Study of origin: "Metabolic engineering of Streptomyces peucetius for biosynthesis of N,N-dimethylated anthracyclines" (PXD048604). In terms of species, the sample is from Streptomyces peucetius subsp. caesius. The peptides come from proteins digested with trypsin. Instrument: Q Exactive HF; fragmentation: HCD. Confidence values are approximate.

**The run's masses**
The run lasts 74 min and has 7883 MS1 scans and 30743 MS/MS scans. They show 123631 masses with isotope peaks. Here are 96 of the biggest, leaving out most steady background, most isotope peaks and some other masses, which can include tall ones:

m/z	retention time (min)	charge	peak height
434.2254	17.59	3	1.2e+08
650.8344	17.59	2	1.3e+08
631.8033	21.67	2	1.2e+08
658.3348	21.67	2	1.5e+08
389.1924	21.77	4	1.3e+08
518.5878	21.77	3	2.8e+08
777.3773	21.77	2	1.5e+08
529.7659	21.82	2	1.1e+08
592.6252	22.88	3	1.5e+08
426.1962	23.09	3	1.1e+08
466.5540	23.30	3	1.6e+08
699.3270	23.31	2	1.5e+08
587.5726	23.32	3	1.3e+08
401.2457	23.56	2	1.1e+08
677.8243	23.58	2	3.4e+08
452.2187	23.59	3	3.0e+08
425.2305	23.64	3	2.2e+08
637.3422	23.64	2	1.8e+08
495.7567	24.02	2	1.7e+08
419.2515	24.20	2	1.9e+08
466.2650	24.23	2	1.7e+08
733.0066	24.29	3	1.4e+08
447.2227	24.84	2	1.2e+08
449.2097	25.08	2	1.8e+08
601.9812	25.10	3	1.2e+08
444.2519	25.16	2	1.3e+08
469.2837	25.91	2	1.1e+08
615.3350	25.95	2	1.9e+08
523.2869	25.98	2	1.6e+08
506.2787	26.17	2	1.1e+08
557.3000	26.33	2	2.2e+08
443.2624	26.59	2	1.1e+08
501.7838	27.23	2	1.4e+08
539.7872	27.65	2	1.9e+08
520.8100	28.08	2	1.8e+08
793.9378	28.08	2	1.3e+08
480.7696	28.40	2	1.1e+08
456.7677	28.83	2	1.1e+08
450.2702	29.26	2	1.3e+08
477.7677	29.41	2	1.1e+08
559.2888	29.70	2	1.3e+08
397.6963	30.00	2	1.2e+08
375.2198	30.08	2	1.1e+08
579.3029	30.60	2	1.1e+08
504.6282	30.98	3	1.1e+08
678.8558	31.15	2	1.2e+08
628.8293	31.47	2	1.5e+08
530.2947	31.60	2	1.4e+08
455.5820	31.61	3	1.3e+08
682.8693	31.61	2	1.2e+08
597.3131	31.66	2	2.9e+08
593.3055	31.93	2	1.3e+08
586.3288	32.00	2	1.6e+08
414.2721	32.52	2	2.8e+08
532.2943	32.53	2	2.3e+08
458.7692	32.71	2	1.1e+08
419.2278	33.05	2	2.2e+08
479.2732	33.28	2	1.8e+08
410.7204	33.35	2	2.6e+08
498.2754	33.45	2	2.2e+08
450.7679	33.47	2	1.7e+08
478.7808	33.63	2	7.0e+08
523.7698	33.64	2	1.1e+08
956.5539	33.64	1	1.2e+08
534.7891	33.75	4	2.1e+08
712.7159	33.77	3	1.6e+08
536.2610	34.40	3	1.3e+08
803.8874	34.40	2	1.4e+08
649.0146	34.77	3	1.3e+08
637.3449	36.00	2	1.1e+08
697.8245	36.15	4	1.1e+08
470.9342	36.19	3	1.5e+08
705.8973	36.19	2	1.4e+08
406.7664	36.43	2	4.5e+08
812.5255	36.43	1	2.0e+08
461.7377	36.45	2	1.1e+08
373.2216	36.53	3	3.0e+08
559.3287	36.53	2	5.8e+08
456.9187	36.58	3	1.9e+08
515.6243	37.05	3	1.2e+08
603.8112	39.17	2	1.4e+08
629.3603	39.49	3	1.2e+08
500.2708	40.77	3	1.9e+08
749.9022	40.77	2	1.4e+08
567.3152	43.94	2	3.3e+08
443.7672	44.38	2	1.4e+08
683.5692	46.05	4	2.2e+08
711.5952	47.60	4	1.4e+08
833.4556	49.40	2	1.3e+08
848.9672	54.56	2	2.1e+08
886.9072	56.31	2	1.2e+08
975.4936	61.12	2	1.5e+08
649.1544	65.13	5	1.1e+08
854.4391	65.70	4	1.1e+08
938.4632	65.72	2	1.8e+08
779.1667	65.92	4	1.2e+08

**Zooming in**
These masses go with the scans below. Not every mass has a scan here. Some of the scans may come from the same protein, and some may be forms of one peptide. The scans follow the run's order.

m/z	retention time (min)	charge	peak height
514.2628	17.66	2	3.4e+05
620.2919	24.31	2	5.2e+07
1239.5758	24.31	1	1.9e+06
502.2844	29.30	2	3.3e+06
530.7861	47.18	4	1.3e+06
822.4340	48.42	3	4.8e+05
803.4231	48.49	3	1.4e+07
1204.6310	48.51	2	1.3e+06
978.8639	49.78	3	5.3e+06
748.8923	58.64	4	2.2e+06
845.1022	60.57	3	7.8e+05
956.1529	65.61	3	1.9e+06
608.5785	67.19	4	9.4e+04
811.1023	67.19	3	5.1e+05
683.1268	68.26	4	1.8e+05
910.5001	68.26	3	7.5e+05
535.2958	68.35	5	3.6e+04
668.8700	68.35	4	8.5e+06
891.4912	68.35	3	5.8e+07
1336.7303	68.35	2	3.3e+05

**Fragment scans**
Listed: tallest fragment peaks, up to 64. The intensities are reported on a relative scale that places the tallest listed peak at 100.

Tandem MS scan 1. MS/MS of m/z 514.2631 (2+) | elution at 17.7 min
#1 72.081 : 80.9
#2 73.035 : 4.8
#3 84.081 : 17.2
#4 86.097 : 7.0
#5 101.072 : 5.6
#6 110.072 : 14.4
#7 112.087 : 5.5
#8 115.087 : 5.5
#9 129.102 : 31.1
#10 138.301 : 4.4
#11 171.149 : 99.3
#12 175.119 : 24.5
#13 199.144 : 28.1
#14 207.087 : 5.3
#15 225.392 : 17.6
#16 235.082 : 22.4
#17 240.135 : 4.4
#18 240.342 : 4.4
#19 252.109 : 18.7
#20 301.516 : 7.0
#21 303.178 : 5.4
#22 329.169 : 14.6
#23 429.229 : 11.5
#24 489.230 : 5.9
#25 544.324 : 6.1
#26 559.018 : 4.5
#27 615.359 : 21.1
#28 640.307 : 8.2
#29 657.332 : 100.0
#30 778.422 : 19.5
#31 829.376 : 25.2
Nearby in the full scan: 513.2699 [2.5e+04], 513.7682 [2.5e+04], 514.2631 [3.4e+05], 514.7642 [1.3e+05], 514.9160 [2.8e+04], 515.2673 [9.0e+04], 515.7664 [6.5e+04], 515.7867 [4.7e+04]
Possible identities:
1. VVGDPQQER - 50%
Peak annotations: y_1 at 175.119, y_5 at 657.332, y_5++ at 329.169, y_7 at 829.376, b_2 at 199.144, y_5-NH3 at 640.307, a_2 at 171.149, V immonium at 72.081, Q immonium at 101.072, R-NH3 immonium at 112.087

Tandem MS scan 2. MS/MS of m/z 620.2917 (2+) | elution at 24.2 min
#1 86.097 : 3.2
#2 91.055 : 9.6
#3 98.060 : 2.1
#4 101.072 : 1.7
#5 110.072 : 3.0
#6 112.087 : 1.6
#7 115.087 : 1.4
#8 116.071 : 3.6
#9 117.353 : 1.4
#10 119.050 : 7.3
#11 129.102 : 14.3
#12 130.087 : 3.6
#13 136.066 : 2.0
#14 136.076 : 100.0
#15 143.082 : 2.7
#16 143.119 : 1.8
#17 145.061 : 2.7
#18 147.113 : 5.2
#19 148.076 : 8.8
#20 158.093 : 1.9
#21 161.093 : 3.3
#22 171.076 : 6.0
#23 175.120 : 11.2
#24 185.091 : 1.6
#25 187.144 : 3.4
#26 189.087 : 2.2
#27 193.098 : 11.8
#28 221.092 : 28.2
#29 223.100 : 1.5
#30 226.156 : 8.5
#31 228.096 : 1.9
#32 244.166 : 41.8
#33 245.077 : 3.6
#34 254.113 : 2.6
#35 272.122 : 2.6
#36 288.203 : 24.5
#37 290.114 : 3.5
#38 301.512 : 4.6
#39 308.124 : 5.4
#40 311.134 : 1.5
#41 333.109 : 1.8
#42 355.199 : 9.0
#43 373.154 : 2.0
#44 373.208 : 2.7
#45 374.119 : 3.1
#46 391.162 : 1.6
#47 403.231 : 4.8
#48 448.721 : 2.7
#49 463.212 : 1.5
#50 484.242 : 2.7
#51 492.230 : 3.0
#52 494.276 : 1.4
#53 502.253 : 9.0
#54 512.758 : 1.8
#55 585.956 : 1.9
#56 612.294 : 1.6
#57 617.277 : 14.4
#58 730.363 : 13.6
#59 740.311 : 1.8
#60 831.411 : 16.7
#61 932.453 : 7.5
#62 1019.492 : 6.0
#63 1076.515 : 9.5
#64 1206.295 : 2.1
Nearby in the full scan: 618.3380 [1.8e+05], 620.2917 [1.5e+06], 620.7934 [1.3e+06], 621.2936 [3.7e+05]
Possible identities:
1. YGSTTIDEEPK - 99%
Peak annotations: y_1 at 147.113, y_2 at 244.166, y_3 at 373.208, y_4 at 502.253, y_5 at 617.277, y_6 at 730.363, y_7 at 831.411, y_8 at 932.453, y_9 at 1019.492, y_10 at 1076.515, b_2 at 221.092, b_3 at 308.124, y_1-H2O at 129.102, y_1-NH3 at 130.087, y_2-H2O at 226.156, y_3-H2O at 355.199, y_4-H2O at 484.242, b_3-H2O at 290.114, b_4-H2O at 391.162, a_2 at 193.098, internal GS at 145.061, internal ST-CO at 161.093, internal ST-H2O at 171.076, internal ST at 189.087, internal DE at 245.077, internal DEE at 374.119, L/I immonium at 86.097, Y immonium at 136.076

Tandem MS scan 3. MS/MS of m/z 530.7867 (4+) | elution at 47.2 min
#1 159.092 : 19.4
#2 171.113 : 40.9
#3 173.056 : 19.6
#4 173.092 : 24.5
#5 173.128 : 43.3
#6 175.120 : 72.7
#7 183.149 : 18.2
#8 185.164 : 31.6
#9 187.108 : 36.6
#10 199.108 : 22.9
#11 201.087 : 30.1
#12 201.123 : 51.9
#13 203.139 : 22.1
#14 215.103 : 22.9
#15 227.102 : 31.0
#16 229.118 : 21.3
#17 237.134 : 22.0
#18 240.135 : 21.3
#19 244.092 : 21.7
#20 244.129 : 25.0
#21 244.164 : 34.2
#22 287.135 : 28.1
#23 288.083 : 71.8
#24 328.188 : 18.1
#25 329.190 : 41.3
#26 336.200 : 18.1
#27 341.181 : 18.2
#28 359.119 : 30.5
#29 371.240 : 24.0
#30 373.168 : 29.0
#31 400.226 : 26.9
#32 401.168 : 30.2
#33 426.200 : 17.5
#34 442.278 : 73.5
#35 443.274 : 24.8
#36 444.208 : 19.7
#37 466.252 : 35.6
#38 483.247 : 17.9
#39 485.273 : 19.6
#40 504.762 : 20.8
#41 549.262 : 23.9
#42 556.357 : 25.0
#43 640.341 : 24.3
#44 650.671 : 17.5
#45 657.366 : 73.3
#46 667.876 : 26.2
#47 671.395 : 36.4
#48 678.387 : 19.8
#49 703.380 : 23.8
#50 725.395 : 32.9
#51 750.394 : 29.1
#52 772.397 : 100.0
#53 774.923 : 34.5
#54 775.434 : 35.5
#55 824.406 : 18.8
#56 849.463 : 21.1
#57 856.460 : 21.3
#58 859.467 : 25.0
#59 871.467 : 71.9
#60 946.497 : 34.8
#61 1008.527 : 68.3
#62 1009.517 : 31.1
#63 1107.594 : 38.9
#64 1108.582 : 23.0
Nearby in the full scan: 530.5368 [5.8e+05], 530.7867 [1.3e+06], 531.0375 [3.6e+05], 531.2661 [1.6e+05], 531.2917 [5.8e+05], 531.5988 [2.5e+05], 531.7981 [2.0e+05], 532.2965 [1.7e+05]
Possible identities:
1. VAGDDLVDKVVHVDQSPIGR as its M+1 isotope - 99%
Peak annotations: y_1 at 175.120, y_4 at 442.278, y_6 at 657.366, y_6++ at 329.190, y_7 at 772.397, y_8 at 871.467, y_9 at 1008.527, y_9++ at 504.762, y_10 at 1107.594, y_12++ at 667.876, y_13++ at 725.395, y_14++ at 774.923, y_17++ at 946.497, b_2 at 171.113, y_6-NH3 at 640.341, internal AGD at 244.092, internal GDD at 288.083, internal DLV at 328.188, internal AGDD at 359.119, internal GDDL at 401.168

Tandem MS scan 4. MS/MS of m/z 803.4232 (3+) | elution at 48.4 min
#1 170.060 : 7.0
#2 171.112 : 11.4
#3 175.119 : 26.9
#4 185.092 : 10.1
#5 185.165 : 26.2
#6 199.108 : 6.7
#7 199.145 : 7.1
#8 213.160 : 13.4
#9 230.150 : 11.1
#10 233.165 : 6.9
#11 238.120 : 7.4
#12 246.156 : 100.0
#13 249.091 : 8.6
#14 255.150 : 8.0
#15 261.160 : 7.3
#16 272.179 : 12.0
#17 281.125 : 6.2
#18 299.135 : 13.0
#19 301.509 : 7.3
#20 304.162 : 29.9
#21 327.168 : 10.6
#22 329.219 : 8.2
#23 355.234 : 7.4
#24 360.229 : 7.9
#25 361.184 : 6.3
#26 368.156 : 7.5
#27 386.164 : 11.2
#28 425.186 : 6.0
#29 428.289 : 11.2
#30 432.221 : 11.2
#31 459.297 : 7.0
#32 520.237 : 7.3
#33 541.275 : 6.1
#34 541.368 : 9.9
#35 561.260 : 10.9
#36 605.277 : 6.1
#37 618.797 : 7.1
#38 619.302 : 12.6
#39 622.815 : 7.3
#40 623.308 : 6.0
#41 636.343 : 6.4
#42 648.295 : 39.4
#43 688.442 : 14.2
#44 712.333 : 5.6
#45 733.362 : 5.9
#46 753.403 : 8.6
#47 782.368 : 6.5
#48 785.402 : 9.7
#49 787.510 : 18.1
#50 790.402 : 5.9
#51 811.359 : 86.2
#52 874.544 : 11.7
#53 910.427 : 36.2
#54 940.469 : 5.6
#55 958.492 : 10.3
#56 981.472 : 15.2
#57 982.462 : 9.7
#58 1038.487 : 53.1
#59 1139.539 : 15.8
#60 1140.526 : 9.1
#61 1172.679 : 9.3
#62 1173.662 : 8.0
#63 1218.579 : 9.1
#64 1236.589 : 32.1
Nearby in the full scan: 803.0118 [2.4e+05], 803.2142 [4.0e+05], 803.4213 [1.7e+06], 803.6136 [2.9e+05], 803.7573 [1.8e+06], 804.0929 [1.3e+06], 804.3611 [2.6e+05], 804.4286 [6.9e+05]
Possible identities:
1. TKVVLFVSPSNPTGAVYSEADAR - 99%
Peak annotations: y_1 at 175.119, y_2 at 246.156, y_3 at 361.184, y_4 at 432.221, y_5 at 561.260, y_6 at 648.295, y_7 at 811.359, y_8 at 910.427, y_9 at 981.472, y_10 at 1038.487, y_11 at 1139.539, y_12 at 1236.589, y_12++ at 618.797, b_2 at 230.150, b_3 at 329.219, b_4 at 428.289, b_5 at 541.368, b_6 at 688.442, b_7 at 787.510, b_8 at 874.544, b_11 at 1172.679, y_12-H2O at 1218.579, internal AV at 171.112, internal SP at 185.092, internal VL-CO at 185.165, internal PT at 199.108, internal VV at 199.145, internal VL at 213.160, internal LF-CO at 233.165, internal LF at 261.160, internal PSN-H2O at 281.125, internal PSN at 299.135, internal PTGA at 327.168, internal VLF at 360.229, internal VVLF at 459.297

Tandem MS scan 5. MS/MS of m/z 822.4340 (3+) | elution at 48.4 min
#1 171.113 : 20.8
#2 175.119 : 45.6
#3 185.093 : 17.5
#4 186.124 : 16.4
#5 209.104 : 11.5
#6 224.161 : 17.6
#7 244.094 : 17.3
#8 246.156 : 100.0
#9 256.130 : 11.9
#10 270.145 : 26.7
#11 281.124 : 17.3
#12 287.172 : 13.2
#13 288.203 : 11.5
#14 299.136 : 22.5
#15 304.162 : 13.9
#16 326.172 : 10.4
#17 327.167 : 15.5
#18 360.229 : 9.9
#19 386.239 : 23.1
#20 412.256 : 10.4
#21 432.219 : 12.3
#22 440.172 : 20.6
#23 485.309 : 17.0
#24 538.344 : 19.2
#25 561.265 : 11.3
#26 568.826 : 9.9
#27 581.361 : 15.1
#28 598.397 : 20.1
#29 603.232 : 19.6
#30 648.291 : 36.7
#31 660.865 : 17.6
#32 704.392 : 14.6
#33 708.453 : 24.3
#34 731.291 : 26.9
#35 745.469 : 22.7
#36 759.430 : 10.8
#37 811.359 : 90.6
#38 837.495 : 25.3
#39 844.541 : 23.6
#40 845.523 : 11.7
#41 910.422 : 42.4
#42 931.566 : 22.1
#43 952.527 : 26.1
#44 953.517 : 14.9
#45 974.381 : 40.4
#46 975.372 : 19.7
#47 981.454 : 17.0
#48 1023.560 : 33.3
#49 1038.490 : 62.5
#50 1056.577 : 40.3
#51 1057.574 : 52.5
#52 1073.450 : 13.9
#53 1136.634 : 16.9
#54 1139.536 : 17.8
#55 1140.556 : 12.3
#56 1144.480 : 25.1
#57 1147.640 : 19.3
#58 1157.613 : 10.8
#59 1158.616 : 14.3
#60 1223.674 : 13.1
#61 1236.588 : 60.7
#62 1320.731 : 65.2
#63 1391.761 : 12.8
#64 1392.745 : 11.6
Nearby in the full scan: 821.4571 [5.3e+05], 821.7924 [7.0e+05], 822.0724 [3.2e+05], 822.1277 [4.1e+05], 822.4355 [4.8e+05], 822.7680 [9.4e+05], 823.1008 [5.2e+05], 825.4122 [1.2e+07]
Possible identities:
1. (cam)-TKVVLFVSPSNPTGAVYSEADAR - 25%
2. TK(cam)VVLFVSPSNPTGAVYSEADAR - 10%
Peak annotations for the first candidate: y_1 at 175.119, y_2 at 246.156, y_4 at 432.219, y_5 at 561.265, y_6 at 648.291, y_7 at 811.359, y_8 at 910.422, y_9 at 981.454, y_10 at 1038.490, y_11 at 1139.536, y_12 at 1236.588, b_2 at 287.172, b_3 at 386.239, b_4 at 485.309, b_5 at 598.397, b_6 at 745.469, b_7 at 844.541, b_8 at 931.566, b_2-NH3 at 270.145, b_5-NH3 at 581.361, internal AV at 171.113, internal SP at 185.093, internal PTG at 256.130, internal PSN-H2O at 281.124, internal PSN at 299.136, internal PTGA at 327.167, internal VLF at 360.229

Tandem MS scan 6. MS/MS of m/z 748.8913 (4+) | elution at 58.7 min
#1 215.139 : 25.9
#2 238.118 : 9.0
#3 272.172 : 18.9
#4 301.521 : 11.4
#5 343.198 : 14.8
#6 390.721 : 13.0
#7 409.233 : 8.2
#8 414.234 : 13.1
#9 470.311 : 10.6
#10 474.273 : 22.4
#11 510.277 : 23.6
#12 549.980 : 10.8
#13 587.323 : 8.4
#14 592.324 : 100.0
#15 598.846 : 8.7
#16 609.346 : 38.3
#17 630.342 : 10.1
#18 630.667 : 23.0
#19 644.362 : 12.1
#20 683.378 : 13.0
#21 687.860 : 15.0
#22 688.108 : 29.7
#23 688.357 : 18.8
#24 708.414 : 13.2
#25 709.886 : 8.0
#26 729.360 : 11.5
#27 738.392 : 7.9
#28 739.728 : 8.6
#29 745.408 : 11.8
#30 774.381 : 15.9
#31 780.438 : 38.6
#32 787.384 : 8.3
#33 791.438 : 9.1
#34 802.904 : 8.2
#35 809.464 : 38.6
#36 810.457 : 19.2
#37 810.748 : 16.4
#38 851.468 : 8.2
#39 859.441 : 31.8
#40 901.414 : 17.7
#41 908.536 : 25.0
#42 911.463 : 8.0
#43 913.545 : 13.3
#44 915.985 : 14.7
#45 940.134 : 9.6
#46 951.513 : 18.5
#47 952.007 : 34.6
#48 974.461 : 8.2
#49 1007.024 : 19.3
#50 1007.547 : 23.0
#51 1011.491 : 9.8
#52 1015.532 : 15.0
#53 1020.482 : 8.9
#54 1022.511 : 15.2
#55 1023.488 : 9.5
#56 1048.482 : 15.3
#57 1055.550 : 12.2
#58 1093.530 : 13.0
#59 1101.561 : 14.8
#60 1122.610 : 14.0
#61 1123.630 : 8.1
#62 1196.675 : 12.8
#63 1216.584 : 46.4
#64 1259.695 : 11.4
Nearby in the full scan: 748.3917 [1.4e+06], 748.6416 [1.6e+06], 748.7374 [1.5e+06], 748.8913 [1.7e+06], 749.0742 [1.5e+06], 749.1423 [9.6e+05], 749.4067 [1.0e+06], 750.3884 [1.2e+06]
Possible identities:
1. LEYRPDLVDDERAAATLDRFGALVER as its M+2 isotope - 90%
Peak annotations: y_6 at 644.362, y_7 at 791.438, y_8++ at 474.273, y_13++ at 709.886, y_14++ at 745.408, y_16+++ at 592.324, y_17+++ at 630.667, y_20+++ at 739.728, y_24++++ at 687.860, b_6 at 774.381, b_9 at 1101.561, b_10 at 1216.584, b_18++ at 1022.511, y_11-NH3 at 1259.695, y_11-NH3++ at 630.342, a_2 at 215.139, y_24++++ M+1 at 688.108, y_24++++ M+2 at 688.357

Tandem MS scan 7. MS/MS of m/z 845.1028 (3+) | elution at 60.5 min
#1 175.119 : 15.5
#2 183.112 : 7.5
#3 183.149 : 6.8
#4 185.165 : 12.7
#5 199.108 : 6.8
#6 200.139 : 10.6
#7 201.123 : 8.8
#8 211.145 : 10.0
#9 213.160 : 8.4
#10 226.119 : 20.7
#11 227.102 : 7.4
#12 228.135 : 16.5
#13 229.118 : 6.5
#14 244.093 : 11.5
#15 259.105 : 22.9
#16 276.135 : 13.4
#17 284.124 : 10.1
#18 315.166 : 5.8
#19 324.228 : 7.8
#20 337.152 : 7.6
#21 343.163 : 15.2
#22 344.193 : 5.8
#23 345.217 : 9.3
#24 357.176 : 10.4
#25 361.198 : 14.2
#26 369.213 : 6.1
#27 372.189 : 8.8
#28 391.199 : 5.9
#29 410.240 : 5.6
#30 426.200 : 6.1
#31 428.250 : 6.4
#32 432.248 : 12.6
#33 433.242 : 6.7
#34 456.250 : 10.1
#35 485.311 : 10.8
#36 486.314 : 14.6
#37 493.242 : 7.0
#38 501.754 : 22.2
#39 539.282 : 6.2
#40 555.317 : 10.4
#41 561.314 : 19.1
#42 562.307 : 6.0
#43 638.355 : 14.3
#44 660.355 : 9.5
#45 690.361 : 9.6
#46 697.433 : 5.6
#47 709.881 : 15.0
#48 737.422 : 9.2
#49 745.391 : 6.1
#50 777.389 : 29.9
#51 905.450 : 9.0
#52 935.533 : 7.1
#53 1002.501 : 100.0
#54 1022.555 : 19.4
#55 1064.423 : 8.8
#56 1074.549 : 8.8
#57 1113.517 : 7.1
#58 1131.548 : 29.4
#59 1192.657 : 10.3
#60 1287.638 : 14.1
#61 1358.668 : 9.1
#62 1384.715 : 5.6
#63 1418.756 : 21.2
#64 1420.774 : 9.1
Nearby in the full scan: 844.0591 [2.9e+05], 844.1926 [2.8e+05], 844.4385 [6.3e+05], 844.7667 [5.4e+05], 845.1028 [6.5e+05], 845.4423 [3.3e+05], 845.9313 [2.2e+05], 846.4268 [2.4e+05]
Possible identities: unidentified
Several fragments fit a peptide of similar m/z: GSNLEFQLGYSHPILVEAPEGISFKVESPTK/4 at m/z 844.19, with b_3 at 259.105, b_4 at 372.189, y_4 at 432.248, y_6 at 660.355, y_9 at 1022.555, y_11 at 1192.657, y_13 at 1418.756

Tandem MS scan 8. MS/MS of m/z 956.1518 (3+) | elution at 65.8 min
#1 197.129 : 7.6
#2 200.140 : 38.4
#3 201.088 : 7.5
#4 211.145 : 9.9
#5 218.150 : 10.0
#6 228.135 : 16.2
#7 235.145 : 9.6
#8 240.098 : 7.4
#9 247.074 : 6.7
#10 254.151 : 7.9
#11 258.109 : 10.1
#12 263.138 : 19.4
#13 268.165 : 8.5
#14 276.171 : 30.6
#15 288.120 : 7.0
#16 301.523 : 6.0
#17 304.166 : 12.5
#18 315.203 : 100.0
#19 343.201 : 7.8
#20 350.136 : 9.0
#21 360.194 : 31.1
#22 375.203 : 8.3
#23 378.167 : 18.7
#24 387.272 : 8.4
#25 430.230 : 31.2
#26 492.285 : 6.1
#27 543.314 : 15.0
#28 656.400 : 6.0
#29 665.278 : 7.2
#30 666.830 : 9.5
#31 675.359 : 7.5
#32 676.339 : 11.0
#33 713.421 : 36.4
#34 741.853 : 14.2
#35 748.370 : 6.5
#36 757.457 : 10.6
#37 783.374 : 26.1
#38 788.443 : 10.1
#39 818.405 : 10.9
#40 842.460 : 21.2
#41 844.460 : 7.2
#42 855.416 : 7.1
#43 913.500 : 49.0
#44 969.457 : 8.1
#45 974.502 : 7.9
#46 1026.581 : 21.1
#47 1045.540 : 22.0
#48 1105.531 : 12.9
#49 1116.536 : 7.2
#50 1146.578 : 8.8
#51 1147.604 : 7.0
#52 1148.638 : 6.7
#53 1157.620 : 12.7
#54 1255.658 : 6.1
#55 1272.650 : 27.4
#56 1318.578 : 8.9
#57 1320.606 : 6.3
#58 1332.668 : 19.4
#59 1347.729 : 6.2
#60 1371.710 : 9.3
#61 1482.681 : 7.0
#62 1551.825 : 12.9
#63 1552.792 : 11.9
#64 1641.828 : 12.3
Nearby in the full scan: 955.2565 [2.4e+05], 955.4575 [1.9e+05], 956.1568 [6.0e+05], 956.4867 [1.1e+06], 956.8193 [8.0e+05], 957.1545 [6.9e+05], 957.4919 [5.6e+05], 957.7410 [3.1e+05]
Possible identities:
1. NLPVGHGLN(deam)AATGEYVDMIAEGIIDPAK - 95%
From: Chaperonin GroEL (groL, A0ABY6I7C9)
Peak annotations: y_2 at 218.150, y_3 at 315.203, y_4 at 430.230, y_5 at 543.314, y_6 at 656.400, y_7 at 713.421, y_8 at 842.460, y_9 at 913.500, y_10 at 1026.581, y_11 at 1157.620, y_12 at 1272.650, y_13 at 1371.710, b_2 at 228.135, b_7 at 675.359, b_8 at 788.443, b_10 at 974.502, b_11 at 1045.540, b_12 at 1146.578, b_14 at 1332.668, b_14++ at 666.830, b_15++ at 748.370, b_17++ at 855.416, y_22-NH3++ at 1116.536, a_2 at 200.140, internal PV at 197.129, internal AE at 201.088, internal LP at 211.145, internal YV-CO at 235.145, internal DM at 247.074, internal PVG at 254.151, internal N(deam)AA at 258.109, internal YV at 263.138, internal TGE at 288.120, internal GEY at 350.136, internal YVD at 378.167

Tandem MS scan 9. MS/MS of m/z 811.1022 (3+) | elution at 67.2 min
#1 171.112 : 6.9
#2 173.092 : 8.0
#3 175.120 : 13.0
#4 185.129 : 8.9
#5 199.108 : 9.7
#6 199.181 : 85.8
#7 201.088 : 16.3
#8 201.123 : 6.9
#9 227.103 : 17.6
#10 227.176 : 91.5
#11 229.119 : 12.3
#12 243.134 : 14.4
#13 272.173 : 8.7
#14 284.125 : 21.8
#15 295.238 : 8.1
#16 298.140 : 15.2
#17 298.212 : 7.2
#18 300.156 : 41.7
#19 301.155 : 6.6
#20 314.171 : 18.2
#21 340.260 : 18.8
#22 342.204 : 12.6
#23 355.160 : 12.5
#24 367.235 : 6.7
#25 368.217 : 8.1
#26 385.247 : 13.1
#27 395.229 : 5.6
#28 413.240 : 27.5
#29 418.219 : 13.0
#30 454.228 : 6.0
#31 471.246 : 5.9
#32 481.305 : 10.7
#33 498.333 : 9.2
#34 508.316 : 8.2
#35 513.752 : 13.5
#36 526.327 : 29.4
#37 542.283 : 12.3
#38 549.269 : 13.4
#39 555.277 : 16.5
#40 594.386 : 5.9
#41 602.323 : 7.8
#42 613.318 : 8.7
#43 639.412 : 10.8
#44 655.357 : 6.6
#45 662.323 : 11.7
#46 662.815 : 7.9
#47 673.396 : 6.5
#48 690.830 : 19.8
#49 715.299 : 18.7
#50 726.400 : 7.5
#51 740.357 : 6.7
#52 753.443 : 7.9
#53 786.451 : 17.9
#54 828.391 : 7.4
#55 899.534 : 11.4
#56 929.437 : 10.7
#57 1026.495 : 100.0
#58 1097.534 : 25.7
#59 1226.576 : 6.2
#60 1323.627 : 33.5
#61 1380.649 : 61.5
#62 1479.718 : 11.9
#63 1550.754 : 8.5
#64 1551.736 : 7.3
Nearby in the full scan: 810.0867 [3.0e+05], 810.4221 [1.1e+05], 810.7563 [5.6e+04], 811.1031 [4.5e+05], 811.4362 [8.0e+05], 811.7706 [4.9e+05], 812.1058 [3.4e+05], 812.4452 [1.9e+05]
Possible identities:
1. LLLADLLEAVGPEAPTLC(cam)HGWR - 99%
Peak annotations: y_1 at 175.120, y_3 at 418.219, y_4 at 555.277, y_5 at 715.299, y_6 at 828.391, y_7 at 929.437, y_8 at 1026.495, y_8++ at 513.752, y_9 at 1097.534, y_9++ at 549.269, y_10 at 1226.576, y_11 at 1323.627, y_11++ at 662.323, y_12 at 1380.649, y_12++ at 690.830, y_13 at 1479.718, y_13++ at 740.357, y_14 at 1550.754, b_2 at 227.176, b_3 at 340.260, b_5 at 526.327, b_6 at 639.412, b_5-H2O at 508.316, a_2 at 199.181, internal AV at 171.112, internal EA-CO at 173.092, internal LA at 185.129, internal PT at 199.108, internal EA at 201.088, internal DL-CO at 201.123, internal PE at 227.103, internal DL at 229.119, internal LE at 243.134, internal GPE at 284.125, internal PEA at 298.140, internal LLA at 298.212, internal LAD at 300.156, internal LEA at 314.171, internal DLL at 342.204, internal GPEA at 355.160, internal LLAD at 413.240, internal DLLE at 471.246

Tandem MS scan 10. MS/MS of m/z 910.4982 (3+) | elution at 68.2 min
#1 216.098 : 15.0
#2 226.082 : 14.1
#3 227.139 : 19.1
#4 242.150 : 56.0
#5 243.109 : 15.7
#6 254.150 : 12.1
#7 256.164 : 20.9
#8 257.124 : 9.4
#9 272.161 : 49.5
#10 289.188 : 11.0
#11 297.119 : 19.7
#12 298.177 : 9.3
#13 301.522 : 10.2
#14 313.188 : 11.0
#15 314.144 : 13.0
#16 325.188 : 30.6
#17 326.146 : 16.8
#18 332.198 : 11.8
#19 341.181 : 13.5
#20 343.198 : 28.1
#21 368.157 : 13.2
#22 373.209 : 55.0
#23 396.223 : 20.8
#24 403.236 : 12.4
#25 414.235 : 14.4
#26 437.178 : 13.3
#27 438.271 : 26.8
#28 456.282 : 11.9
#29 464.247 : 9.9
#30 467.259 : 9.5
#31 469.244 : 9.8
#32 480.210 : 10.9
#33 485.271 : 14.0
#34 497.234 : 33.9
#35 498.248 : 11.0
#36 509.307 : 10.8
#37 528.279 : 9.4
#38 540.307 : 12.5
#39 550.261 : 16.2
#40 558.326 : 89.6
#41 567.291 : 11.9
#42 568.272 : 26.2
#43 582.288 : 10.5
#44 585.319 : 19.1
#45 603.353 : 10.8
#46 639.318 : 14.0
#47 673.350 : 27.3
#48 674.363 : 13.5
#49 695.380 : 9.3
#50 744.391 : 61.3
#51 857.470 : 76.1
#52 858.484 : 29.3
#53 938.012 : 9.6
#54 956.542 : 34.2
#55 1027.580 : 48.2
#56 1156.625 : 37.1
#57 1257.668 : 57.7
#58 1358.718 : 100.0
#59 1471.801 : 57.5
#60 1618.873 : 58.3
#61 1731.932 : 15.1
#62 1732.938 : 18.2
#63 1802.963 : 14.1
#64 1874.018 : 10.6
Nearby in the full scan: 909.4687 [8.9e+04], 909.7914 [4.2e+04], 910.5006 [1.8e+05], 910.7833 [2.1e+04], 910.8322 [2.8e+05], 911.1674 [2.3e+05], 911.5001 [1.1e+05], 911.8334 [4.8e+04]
Possible identities:
1. SALQNAASIAALFLTTEAVIADK(cam)PEK - 75%
From: Chaperonin GroEL (groL, A0ABY6I7C9), if the peptide is right
Peak annotations: y_3 at 373.209, y_4 at 558.326, y_5 at 673.350, y_6 at 744.391, y_7 at 857.470, y_8 at 956.542, y_9 at 1027.580, y_10 at 1156.625, y_11 at 1257.668, y_12 at 1358.718, y_13 at 1471.801, y_14 at 1618.873, y_17 at 1874.018, b_3 at 272.161, b_3-H2O at 254.150, b_5-NH3 at 497.234, b_6-H2O at 567.291, b_6-NH3 at 568.272, internal LQ at 242.150, internal QN at 243.109, internal IAA at 256.164, internal NAA at 257.124, internal ALQ at 313.188, internal QNA at 314.144, internal ALF at 332.198, internal AASI at 343.198, internal AALF at 403.236, internal ADK(cam)P at 469.244, internal IADK(cam) at 485.271

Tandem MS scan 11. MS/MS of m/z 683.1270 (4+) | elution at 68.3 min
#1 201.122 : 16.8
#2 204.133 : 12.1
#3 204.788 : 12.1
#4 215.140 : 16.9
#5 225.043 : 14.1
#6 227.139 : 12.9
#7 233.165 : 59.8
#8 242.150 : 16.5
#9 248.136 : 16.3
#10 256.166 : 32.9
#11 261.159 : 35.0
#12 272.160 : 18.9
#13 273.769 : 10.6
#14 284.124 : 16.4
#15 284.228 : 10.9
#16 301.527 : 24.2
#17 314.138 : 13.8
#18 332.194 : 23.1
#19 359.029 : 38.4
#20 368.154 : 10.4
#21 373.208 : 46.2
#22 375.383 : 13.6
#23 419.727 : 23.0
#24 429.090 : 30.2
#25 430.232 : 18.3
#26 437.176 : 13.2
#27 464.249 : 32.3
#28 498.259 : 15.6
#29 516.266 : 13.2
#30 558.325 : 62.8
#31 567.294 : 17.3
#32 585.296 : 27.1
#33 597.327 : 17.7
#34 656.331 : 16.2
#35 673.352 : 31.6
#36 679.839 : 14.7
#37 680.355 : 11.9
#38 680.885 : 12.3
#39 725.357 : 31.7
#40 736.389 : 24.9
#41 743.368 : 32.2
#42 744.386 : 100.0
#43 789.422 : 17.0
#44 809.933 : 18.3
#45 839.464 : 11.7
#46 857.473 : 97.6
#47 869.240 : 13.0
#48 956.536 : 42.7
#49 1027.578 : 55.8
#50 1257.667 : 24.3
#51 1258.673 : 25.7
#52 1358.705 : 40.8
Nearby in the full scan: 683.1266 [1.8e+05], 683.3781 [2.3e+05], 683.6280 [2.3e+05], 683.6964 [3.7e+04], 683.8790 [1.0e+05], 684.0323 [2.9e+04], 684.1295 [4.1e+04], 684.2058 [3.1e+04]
Possible identities:
1. SALQNAASIAALFLTTEAVIADK(cam)PEK - 65%
From: Chaperonin GroEL (groL, A0ABY6I7C9), if the peptide is right
Peak annotations: y_3 at 373.208, y_4 at 558.325, y_5 at 673.352, y_6 at 744.386, y_7 at 857.473, y_8 at 956.536, y_9 at 1027.578, y_11 at 1257.667, y_12 at 1358.705, y_13++ at 736.389, y_14++ at 809.933, b_3 at 272.160, b_6 at 585.296, b_7 at 656.331, b_8 at 743.368, b_13 at 1258.673, y_7-H2O at 839.464, b_6-H2O at 567.294, b_8-H2O at 725.357, internal SI at 201.122, internal LT at 215.140, internal LF-CO at 233.165, internal LQ at 242.150, internal IAA at 256.166, internal LF at 261.159, internal ALF at 332.194

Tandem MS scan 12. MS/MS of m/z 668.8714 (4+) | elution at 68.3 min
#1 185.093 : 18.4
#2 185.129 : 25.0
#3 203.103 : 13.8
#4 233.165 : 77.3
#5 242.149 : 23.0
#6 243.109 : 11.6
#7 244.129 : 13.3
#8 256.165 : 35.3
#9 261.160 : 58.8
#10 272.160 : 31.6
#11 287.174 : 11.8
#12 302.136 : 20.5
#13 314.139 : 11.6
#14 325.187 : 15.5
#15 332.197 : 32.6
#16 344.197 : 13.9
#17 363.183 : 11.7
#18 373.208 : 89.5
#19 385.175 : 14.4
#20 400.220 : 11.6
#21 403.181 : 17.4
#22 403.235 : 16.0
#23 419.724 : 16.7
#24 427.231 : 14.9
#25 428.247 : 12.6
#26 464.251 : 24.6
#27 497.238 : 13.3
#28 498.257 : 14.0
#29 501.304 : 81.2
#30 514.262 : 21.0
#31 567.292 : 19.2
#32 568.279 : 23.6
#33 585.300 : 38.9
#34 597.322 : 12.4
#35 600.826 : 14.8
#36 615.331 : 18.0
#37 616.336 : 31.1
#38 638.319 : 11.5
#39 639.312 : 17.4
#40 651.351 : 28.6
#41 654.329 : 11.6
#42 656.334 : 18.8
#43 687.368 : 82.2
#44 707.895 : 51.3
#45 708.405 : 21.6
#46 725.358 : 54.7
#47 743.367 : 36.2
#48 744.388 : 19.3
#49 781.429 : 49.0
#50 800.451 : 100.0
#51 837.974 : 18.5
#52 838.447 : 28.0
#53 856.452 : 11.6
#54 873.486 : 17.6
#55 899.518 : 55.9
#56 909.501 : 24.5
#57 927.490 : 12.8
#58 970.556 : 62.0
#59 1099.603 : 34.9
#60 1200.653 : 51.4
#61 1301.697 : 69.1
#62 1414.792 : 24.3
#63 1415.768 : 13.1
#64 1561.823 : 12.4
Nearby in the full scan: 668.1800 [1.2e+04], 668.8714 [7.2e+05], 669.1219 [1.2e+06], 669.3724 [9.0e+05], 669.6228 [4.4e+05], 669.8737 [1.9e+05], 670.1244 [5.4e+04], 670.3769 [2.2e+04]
Possible identities:
1. SALQNAASIAALFLTTEAVIADKPEK - 99%
From: Chaperonin GroEL (groL, A0ABY6I7C9)
Peak annotations: y_3 at 373.208, y_4 at 501.304, y_5 at 616.336, y_6 at 687.368, y_7 at 800.451, y_8 at 899.518, y_9 at 970.556, y_10 at 1099.603, y_11 at 1200.653, y_11++ at 600.826, y_12 at 1301.697, y_12++ at 651.351, y_13 at 1414.792, y_13++ at 707.895, y_14++ at 781.429, y_15++ at 837.974, y_16++ at 873.486, b_3 at 272.160, b_4 at 400.220, b_5 at 514.262, b_6 at 585.300, b_7 at 656.334, b_8 at 743.367, b_9 at 856.452, b_10 at 927.490, y_4-H2O++ at 242.149, b_5-NH3 at 497.238, b_6-H2O at 567.292, b_6-NH3 at 568.279, b_7-NH3 at 639.312, b_8-H2O at 725.358, b_9-H2O at 838.447, internal TT-H2O at 185.093, internal AL at 185.129, internal TT at 203.103, internal LF-CO at 233.165, internal QN at 243.109, internal DK at 244.129, internal IAA at 256.165, internal LF at 261.160, internal TEA at 302.136, internal ALF at 332.197, internal TTEA at 403.181, internal AALF at 403.235, internal ALQN at 427.231, internal IADK at 428.247

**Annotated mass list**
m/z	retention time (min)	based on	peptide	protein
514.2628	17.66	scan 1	VVGDPQQER (uncertain)	-
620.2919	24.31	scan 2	YGSTTIDEEPK	-
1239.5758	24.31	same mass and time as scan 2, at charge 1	YGSTTIDEEPK	-
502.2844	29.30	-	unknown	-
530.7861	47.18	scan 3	VAGDDLVDKVVHVDQSPIGR as its M+1 isotope	-
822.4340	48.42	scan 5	(cam)-TKVVLFVSPSNPTGAVYSEADAR (only a guess)	-
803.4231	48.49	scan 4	TKVVLFVSPSNPTGAVYSEADAR	-
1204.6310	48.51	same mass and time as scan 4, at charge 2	TKVVLFVSPSNPTGAVYSEADAR	-
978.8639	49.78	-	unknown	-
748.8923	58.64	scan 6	LEYRPDLVDDERAAATLDRFGALVER as its M+2 isotope	-
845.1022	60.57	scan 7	unknown	-
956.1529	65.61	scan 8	NLPVGHGLN(deam)AATGEYVDMIAEGIIDPAK	groL
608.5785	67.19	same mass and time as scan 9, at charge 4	LLLADLLEAVGPEAPTLC(cam)HGWR	-
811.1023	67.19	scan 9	LLLADLLEAVGPEAPTLC(cam)HGWR	-
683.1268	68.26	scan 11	SALQNAASIAALFLTTEAVIADK(cam)PEK (uncertain)	groL, if the peptide is right
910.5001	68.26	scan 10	SALQNAASIAALFLTTEAVIADK(cam)PEK (uncertain)	groL, if the peptide is right
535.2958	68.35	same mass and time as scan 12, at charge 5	SALQNAASIAALFLTTEAVIADKPEK	groL
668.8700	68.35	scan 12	SALQNAASIAALFLTTEAVIADKPEK	groL
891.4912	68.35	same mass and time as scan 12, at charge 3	SALQNAASIAALFLTTEAVIADKPEK	groL
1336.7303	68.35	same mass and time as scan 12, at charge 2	SALQNAASIAALFLTTEAVIADKPEK	groL

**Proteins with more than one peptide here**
- Scans 8 and 12: 2 peptides of Chaperonin GroEL (groL, A0ABY6I7C9). These scans cover residues 468-495 and 499-524 of its 540 residues. Scans 10 and 11 may belong here too.